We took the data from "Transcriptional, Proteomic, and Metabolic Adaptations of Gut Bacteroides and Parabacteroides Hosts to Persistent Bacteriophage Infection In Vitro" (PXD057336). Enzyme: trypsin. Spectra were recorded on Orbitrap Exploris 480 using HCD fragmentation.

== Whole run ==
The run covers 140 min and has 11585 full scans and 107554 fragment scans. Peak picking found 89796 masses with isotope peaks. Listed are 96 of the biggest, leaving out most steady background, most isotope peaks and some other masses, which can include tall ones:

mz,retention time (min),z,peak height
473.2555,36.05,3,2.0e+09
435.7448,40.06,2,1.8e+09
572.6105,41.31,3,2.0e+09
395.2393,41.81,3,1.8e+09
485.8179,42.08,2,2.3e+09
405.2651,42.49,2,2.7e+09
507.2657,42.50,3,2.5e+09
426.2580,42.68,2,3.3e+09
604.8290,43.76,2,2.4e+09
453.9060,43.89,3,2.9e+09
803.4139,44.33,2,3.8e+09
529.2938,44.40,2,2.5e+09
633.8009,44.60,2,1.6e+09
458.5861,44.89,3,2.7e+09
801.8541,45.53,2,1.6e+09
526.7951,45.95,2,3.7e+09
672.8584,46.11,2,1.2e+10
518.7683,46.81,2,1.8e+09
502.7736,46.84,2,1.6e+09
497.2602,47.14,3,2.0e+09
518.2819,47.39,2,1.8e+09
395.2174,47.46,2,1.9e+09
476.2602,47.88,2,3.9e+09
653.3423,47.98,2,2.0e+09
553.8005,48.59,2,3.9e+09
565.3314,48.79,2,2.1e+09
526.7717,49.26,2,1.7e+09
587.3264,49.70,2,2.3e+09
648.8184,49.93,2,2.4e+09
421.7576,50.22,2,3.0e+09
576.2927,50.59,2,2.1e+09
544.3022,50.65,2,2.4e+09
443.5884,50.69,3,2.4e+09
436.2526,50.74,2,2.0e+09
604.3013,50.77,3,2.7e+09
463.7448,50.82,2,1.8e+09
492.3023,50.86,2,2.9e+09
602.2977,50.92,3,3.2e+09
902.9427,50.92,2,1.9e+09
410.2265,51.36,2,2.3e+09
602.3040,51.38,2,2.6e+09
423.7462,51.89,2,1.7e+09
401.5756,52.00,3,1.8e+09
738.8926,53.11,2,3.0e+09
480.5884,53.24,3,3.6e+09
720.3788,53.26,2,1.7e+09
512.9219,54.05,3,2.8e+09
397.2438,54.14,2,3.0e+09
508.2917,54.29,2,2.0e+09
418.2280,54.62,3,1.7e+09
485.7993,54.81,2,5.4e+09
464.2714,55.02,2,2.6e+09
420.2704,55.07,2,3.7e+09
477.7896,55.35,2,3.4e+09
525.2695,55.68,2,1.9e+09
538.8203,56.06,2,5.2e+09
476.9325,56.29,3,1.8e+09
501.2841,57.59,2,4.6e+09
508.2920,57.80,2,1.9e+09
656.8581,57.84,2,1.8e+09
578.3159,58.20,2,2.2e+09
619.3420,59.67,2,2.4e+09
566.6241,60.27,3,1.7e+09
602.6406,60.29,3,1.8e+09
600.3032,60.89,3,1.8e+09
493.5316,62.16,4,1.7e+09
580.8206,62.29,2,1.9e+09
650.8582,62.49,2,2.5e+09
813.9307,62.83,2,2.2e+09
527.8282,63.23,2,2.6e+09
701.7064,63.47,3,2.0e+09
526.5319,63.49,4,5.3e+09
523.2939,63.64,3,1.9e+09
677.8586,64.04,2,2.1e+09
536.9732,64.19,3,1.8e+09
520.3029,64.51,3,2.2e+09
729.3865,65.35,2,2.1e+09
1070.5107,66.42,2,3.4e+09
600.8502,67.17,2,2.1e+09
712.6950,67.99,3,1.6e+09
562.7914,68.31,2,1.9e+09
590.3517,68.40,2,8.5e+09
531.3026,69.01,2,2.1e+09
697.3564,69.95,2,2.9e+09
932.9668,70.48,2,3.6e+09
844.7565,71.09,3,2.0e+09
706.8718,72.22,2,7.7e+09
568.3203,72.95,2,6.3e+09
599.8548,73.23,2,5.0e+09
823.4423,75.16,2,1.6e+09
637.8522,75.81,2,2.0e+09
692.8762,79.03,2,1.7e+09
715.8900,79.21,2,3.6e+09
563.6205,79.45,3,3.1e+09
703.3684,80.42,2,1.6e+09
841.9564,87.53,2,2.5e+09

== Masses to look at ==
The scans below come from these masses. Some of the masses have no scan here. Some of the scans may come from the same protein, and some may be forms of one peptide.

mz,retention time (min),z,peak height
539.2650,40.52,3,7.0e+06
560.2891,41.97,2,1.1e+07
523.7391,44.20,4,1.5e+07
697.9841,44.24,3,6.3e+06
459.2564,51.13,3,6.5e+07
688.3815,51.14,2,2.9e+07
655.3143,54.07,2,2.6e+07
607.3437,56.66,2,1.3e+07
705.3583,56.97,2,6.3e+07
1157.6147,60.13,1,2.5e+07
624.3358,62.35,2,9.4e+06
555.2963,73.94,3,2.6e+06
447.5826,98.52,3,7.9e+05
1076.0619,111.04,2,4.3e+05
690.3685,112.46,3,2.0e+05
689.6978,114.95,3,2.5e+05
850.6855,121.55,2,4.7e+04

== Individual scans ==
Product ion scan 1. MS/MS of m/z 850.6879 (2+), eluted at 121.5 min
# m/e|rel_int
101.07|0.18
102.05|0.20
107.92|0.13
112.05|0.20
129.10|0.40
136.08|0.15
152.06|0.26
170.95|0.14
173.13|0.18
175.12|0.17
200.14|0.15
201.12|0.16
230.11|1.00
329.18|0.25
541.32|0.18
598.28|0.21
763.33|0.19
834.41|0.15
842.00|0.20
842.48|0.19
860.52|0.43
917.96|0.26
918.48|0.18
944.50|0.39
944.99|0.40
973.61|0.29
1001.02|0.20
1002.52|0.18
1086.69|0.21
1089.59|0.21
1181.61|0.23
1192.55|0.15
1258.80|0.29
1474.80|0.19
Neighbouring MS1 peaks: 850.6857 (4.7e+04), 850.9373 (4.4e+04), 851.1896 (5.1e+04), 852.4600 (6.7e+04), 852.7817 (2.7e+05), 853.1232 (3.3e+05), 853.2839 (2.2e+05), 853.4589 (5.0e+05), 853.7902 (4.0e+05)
Marked peaks: none
Peptide call: not identified

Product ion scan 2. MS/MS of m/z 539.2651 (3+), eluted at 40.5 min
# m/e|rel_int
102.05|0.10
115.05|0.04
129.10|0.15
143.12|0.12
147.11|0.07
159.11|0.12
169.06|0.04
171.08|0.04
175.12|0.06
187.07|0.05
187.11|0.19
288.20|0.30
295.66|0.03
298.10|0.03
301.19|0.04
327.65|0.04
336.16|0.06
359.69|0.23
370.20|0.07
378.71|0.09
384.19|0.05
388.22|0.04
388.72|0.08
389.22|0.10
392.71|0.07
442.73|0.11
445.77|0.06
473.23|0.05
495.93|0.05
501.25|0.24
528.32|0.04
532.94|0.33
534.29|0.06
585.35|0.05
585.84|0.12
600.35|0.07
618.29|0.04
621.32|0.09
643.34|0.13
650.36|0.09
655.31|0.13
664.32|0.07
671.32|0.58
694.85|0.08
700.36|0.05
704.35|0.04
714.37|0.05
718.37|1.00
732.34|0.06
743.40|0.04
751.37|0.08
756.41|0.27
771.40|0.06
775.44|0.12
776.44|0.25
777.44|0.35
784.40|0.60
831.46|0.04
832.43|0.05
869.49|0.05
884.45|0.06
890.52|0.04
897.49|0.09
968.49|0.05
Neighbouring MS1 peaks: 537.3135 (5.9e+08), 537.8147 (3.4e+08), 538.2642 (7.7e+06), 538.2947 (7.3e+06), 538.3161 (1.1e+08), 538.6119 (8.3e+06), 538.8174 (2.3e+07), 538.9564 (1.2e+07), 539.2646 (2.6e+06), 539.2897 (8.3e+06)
Marked peaks: none
Peptide call: no peptide assigned

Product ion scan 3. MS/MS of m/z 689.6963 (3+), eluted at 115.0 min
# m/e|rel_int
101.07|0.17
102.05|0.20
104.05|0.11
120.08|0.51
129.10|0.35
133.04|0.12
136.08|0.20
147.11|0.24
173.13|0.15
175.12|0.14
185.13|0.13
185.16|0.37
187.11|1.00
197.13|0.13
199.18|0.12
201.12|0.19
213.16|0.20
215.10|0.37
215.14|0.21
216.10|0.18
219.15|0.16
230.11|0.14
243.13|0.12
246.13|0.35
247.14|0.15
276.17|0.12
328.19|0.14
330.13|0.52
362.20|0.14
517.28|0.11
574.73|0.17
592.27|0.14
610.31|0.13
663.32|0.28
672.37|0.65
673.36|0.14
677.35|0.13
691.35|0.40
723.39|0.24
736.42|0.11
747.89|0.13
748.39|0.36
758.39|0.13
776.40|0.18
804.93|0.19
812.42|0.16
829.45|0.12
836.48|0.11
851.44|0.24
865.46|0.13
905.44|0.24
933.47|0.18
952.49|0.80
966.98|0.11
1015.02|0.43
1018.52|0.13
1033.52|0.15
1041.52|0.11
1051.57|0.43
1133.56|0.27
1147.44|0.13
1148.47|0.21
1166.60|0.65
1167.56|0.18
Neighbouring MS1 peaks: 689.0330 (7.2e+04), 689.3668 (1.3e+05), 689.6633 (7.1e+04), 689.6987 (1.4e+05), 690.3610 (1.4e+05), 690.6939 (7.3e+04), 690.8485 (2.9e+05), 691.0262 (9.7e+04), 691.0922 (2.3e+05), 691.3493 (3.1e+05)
Marked peaks: 952.49 = b10, 1051.57 = b11, 129.10 = y1-H2O, 851.44 = b9, 147.11 = y1, 102.05 = immonium E, 804.93 = y13²⁺, 201.12 = b2, 173.13 = a2, 677.35 = y11²⁺, 517.28 = b11-H2O²⁺
Peptide call: VTGSGGVRHTVILDRENEK
Match probability: 30%
Probably mixed in: RPMPQLISQIELAAMQDK/3 at m/z 690.36, with 592.27 = y5, 610.31 = b5, 723.39 = b6, 776.40 = y7, 836.48 = b7, 1018.52 = y9

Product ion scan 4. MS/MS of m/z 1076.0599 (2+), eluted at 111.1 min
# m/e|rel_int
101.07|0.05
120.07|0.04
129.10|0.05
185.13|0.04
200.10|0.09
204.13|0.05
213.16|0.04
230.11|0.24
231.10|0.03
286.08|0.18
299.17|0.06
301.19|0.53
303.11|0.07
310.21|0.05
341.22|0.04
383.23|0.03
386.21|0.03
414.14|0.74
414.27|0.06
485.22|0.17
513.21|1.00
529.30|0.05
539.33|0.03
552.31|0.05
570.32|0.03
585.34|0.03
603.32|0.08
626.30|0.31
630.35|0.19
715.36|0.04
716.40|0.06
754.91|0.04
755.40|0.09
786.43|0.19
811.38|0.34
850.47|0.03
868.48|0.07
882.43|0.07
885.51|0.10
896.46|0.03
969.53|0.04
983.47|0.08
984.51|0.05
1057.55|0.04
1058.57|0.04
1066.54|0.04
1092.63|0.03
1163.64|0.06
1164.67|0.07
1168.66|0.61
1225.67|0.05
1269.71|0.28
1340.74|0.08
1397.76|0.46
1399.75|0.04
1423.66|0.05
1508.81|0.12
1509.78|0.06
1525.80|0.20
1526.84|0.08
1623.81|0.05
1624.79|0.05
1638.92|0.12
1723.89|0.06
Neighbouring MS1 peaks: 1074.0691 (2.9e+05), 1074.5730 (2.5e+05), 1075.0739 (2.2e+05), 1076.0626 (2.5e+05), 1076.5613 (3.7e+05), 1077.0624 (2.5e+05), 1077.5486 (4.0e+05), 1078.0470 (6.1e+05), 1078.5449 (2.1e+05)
Marked peaks: 513.21 = b5, 414.14 = b4, 1168.66 = y12, 301.19 = y3, 1397.76 = y15, 811.38 = b8, 626.30 = b6, 1269.71 = y13, 230.11 = GAT internal, 1525.80 = y16, 786.43 = y8, 630.35 = y6, 286.08 = b3, 485.22 = a5, 1638.92 = y17, 1508.81 = y16-NH3, 885.51 = y9, 200.10 = AQ internal, 1340.74 = y14, 983.47 = b10, 882.43 = b9, 868.48 = y9-NH3, 299.17 = AQV internal, 414.27 = y4, 529.30 = y5, 129.10 = y1-H2O, 204.13 = y2, 101.07 = immonium Q, 213.16 = VL internal, 754.91 = y16-NH3²⁺, 341.22 = QVL internal, 383.23 = PSVV internal
Peptide call: C[+39.9949]AAQVLQGATPSVVGVTDLPGK
Match probability: 70%

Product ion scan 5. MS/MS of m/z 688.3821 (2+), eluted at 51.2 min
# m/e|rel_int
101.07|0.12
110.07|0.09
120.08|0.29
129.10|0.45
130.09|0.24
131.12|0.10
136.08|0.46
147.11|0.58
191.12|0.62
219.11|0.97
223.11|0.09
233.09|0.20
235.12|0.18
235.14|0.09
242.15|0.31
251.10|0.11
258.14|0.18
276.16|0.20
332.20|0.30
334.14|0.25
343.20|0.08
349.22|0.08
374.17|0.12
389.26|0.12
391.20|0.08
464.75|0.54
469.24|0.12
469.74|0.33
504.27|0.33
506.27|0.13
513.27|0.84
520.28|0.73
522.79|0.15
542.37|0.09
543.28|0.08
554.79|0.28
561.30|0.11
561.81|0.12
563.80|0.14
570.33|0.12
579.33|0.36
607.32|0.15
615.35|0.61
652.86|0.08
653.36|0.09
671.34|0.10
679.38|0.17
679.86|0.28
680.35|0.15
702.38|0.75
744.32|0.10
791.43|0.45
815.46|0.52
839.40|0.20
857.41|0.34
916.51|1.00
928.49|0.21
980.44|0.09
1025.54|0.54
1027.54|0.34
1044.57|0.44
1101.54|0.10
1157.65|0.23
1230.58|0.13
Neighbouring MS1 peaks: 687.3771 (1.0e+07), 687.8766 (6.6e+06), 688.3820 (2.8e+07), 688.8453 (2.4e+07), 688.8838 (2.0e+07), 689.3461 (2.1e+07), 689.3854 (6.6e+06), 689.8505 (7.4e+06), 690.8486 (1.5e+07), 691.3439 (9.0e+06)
Marked peaks: 916.51 = y8, 219.11 = b2, 702.38 = y6, 191.12 = a2, 615.35 = y5, 147.11 = y1, 815.46 = y7, 129.10 = y1-H2O, 1044.57 = y9, 579.33 = y10²⁺, 1027.54 = y9-NH3, 242.15 = LQ internal, 332.20 = b3, 120.08 = immonium F, 679.86 = p-NH3²⁺, 130.09 = y1-NH3, 1157.65 = y10, 679.38 = p-H2O²⁺, 522.79 = y9²⁺, 469.24 = PENK internal, 570.33 = y10-H2O²⁺, 101.07 = immonium Q, 561.30 = b5, 653.36 = y11²⁺ 13C, 652.86 = y11²⁺, 343.20 = LQT internal
Peptide call: AFLQTLSPENKK
Match probability: 99%
Probably mixed in: YSTPHGTIPFEK/2 at m/z 688.85, with 251.10 = b2, 276.16 = y2, 520.28 = y4, 791.43 = y7, 857.41 = b8, 928.49 = y8, 1025.54 = y9, 1101.54 = b10, 1230.58 = b11

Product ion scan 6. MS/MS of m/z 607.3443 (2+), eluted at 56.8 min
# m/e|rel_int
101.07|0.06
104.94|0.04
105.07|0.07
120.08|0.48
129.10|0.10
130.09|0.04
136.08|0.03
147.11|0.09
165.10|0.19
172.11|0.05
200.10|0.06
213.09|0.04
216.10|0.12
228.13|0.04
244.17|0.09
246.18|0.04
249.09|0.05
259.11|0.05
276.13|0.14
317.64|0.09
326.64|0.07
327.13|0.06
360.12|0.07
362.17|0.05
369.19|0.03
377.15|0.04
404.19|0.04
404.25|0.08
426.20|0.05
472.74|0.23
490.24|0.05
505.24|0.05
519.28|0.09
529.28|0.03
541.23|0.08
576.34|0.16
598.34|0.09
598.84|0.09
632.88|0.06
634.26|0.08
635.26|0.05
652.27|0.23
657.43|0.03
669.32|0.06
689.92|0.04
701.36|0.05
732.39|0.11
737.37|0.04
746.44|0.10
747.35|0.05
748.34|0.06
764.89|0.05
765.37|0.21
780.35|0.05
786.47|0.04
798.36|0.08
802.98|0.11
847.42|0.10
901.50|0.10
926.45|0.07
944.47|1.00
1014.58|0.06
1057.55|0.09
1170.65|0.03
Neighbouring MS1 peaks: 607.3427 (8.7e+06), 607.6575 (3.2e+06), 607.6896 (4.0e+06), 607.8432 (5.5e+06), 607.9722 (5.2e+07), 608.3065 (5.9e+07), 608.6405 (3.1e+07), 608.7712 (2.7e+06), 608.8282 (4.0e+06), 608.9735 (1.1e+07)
Marked peaks: 129.10 = y1-H2O, 901.50 = y8, 147.11 = y1, 598.84 = p-NH3²⁺, 598.34 = p-H2O²⁺, 101.07 = a1, 1014.58 = y9, 200.10 = b2, 172.11 = a2, 130.09 = y1-NH3, 246.18 = y2, 786.47 = y7, 657.43 = y6
Peptide call: QAIDEAQVIVK
Match probability: 90%
Probably mixed in: FQQTM[+15.9949]ILPDNVDKEK/3 at m/z 607.97, with 404.19 = b3, 404.25 = y3, 505.24 = b4, 519.28 = y4, 652.27 = b5, 732.39 = y6, 847.42 = y7, 944.47 = y8, 1057.55 = y9

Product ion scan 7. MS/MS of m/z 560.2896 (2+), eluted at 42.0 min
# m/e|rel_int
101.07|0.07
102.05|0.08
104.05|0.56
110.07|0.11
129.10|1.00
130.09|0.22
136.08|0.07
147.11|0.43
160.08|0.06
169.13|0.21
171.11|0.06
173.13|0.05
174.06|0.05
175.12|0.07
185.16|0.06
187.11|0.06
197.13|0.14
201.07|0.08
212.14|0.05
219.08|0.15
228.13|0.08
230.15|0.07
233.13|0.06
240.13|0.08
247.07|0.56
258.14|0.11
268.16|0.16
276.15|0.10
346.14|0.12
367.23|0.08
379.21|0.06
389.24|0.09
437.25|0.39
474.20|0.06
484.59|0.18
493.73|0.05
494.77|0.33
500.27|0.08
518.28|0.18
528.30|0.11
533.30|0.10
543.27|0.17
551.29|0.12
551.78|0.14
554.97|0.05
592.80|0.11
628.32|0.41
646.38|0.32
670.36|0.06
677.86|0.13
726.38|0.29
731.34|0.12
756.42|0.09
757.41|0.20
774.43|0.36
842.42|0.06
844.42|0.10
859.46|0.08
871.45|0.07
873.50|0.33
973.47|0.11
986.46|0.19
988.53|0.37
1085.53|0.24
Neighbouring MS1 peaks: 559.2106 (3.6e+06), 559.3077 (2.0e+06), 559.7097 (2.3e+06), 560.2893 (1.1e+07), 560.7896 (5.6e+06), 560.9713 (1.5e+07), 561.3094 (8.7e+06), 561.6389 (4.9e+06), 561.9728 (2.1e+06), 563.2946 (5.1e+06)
Marked peaks: 129.10 = y1-H2O, 104.05 = immonium M, 247.07 = b2, 147.11 = y1, 437.25 = y7²⁺, 988.53 = y8, 774.43 = y6, 494.77 = y8²⁺, 873.50 = y7, 646.38 = y5, 130.09 = y1-NH3, 757.41 = y6-NH3, 518.28 = y4, 219.08 = a2, 551.78 = p-NH3²⁺, 346.14 = b3, 551.29 = p-H2O²⁺, 731.34 = b6, 973.47 = b8, 258.14 = y2-H2O, 844.42 = b7, 276.15 = y2, 756.42 = y6-H2O, 389.24 = y3, 500.27 = y4-H2O, 228.13 = VQ internal, 102.05 = immonium E, 101.07 = immonium Q, 379.21 = y6-NH3²⁺, 474.20 = b4
Peptide call: MDVQKELEK
Match probability: 99%
Probably mixed in: KTPVAVVDNSHSALSR/3 at m/z 560.97, with 175.12 = y1, 230.15 = b2, 533.30 = y5, 670.36 = y6, 986.46 = y9, 1085.53 = y10

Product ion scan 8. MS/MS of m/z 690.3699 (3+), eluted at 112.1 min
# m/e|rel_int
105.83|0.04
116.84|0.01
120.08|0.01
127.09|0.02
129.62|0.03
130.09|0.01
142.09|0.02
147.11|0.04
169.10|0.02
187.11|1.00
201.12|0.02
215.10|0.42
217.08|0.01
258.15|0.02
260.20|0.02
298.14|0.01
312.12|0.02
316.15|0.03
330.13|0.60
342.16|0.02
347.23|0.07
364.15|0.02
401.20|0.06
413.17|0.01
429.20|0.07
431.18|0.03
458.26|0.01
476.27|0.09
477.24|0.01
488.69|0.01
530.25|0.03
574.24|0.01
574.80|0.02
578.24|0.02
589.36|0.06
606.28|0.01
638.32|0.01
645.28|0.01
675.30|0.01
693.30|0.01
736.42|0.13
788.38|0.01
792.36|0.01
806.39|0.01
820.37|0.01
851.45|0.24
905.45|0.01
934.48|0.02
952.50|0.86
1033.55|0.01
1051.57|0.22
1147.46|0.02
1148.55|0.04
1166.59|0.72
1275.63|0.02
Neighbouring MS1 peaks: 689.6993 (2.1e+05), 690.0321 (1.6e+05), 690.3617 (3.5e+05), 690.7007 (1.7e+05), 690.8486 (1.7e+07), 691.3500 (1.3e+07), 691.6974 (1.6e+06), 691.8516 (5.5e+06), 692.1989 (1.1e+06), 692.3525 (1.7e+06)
Marked peaks: 952.50 = b10, 851.45 = b9, 1051.57 = b11, 147.11 = y1, 258.15 = b3, 201.12 = b2, 130.09 = y1-NH3, 1033.55 = b11-H2O
Peptide call: VTGSGGVRHTVILDRENEK as its M+2 isotope
Match probability: 40%

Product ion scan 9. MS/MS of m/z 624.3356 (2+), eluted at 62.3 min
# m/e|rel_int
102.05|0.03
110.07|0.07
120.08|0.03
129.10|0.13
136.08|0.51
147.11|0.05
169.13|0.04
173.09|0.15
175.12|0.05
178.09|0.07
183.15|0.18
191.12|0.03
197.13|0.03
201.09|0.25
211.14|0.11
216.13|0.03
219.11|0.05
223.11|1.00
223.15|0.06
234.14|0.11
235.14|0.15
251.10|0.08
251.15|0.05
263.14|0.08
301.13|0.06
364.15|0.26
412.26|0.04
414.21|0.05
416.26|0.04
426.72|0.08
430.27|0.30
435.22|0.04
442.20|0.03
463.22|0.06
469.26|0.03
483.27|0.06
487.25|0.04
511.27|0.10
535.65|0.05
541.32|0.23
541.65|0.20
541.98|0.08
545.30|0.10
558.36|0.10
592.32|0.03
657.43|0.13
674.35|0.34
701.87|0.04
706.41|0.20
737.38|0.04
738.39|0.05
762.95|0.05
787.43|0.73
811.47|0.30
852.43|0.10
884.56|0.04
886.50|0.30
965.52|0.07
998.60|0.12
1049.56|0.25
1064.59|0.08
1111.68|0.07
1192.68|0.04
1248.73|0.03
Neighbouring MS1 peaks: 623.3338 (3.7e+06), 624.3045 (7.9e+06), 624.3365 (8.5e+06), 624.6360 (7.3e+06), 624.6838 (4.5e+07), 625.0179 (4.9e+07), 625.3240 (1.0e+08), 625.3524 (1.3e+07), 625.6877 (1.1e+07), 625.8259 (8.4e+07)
Compared with scan 5, this peptide measures about 128.09 Da lighter. Recurring here: scan 5's b2 and y1. Shifted by that mass: that scan's y5 to 487.25 (y4 here).
Marked peaks: 129.10 = y1-H2O, 147.11 = y1, 219.11 = b2, 487.25 = y4, 191.12 = a2, 120.08 = immonium F, 102.05 = immonium E
Peptide call: AFLQTLSPENK
Match probability: 90%
Probably mixed in: AEYVIEEIQR/2 at m/z 625.32, with 175.12 = y1, 201.09 = b2, 364.15 = b3, 416.26 = y3, 463.22 = b4, 545.30 = y4, 674.35 = y5, 787.43 = y6, 886.50 = y7, 1049.56 = y8

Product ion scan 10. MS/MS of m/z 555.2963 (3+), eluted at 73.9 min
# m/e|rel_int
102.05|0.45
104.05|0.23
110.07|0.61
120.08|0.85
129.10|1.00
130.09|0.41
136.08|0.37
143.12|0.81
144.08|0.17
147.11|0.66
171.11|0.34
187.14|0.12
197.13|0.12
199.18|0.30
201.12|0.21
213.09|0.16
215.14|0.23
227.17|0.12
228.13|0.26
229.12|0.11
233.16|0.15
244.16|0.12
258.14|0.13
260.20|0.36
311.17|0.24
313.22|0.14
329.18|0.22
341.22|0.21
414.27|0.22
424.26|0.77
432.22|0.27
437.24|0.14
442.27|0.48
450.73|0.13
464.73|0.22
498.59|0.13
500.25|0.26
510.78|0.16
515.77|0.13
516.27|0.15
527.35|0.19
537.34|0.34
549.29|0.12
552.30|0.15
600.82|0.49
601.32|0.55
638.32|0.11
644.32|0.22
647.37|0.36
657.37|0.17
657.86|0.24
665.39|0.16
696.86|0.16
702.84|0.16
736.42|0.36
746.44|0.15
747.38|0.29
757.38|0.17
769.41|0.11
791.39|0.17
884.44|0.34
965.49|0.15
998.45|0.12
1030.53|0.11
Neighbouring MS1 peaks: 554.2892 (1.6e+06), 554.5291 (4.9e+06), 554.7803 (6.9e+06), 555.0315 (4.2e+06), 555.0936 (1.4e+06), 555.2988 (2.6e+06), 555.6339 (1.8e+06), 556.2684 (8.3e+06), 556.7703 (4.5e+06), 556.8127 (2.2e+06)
Marked peaks: none
Peptide call: unidentified

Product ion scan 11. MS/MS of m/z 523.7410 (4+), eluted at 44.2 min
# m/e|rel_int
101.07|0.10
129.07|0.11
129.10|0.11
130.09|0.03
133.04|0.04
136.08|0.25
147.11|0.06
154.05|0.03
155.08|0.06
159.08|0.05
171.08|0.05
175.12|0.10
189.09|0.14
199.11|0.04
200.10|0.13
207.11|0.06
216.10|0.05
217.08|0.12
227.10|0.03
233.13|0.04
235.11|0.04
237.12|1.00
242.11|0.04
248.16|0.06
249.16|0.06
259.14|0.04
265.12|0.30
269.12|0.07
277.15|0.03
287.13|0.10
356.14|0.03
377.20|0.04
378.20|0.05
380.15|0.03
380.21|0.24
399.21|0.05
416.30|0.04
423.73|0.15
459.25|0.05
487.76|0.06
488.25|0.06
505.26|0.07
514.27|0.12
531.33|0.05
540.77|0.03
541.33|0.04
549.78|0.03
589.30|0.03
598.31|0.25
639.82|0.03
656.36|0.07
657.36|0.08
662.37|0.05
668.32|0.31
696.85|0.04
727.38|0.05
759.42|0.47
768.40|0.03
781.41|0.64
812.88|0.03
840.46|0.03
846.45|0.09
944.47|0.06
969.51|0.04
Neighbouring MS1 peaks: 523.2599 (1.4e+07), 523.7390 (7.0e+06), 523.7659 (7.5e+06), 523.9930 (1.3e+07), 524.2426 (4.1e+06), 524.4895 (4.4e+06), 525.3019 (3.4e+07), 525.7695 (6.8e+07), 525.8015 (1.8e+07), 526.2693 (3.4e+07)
Marked peaks: 136.08 = immonium Y, 598.31 = y10²⁺, 189.09 = a2, 217.08 = b2, 175.12 = y1, 656.36 = y5, 399.21 = y10³⁺, 727.38 = y6, 541.33 = y4, 133.04 = immonium C(cam), 969.51 = y8, 696.85 = y12-H2O²⁺, 840.46 = y7, 356.14 = PEE internal, 549.78 = y9²⁺, 380.15 = b3, 812.88 = y14-NH3²⁺, 639.82 = y11-H2O²⁺, 540.77 = y9-H2O²⁺, 589.30 = y10-H2O²⁺
Peptide call: SEYAAC[+57.0215]NTPEELADHTKR
Match probability: 99%
Probably mixed in: TYLYQETK/2 at m/z 523.26, with 147.11 = y1, 248.16 = y2, 265.12 = b2, 377.20 = y3, 378.20 = b3, 505.26 = y4, 668.32 = y5, 781.41 = y6, 944.47 = y7

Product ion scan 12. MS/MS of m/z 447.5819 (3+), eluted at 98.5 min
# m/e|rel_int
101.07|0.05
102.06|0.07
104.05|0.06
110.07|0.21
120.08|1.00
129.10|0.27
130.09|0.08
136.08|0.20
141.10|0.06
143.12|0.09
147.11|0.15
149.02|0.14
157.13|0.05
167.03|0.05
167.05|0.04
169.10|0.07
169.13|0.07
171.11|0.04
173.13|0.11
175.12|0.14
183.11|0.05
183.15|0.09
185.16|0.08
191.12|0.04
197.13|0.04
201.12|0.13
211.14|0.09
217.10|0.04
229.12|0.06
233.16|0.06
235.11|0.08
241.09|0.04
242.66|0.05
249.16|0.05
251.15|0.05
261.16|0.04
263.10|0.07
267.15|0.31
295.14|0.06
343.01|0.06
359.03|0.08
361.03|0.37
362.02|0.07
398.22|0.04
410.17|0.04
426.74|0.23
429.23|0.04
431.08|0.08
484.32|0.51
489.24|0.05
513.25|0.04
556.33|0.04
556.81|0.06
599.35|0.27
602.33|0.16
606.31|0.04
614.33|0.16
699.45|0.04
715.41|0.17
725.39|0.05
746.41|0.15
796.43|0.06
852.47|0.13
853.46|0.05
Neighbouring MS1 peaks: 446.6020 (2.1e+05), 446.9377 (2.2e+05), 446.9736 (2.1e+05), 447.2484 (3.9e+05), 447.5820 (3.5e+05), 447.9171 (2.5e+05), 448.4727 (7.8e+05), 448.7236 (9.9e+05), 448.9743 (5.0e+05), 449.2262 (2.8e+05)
Marked peaks: 120.08 = immonium F, 426.74 = y7²⁺, 110.07 = immonium H, 715.41 = y6, 614.33 = y10²⁺, 602.33 = y5, 175.12 = y1, 852.47 = y7, 201.12 = a2, 102.06 = immonium E, 229.12 = b2, 556.81 = y9²⁺, 489.24 = y4, 513.25 = DFIH internal, 398.22 = FIH internal
Peptide call: IDFIHLLENAR
Match probability: 99%

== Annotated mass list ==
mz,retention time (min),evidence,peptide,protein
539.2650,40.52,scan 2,unlabelled,-
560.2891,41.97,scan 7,MDVQKELEK,DUF5053 domain-containing protein (A0AAQ0LJ06)
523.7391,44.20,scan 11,SEYAAC[+57.0215]NTPEELADHTKR,DUF5053 domain-containing protein (A0AAQ0LJ06)
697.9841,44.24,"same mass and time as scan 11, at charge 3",SEYAAC[+57.0215]NTPEELADHTKR,DUF5053 domain-containing protein (A0AAQ0LJ06)
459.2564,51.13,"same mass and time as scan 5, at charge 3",AFLQTLSPENKK,DUF5053 domain-containing protein (A0AAQ0LJ06)
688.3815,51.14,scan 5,AFLQTLSPENKK,DUF5053 domain-containing protein (A0AAQ0LJ06)
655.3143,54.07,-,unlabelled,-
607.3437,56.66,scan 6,QAIDEAQVIVK,DUF5053 domain-containing protein (A0AAQ0LJ06)
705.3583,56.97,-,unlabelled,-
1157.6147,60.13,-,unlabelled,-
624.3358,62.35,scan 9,AFLQTLSPENK,DUF5053 domain-containing protein (A0AAQ0LJ06)
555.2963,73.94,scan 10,unlabelled,-
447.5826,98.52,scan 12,IDFIHLLENAR,histidine kinase (A0A6N2W293)
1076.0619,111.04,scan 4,C[+39.9949]AAQVLQGATPSVVGVTDLPGK (uncertain),"histidine kinase (A0A6N2W293), if the peptide is right"
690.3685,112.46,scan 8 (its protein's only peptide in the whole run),VTGSGGVRHTVILDRENEK as its M+2 isotope (only a guess),"SWIM zinc finger family protein (A0A412W4F8), if the peptide is right (rests on one peptide)"
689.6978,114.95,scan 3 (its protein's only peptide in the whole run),VTGSGGVRHTVILDRENEK (only a guess),"SWIM zinc finger family protein (A0A412W4F8), if the peptide is right (rests on one peptide)"
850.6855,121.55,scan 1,unlabelled,-

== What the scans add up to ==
- Scans 5, 6, 7, 9 and 11: 5 peptides of DUF5053 domain-containing protein (DWX27_22930, A0AAQ0LJ06, Bacteroides intestinalis). These scans cover residues 1-9, 12-29, 32-43 and 55-65 of its 142 residues.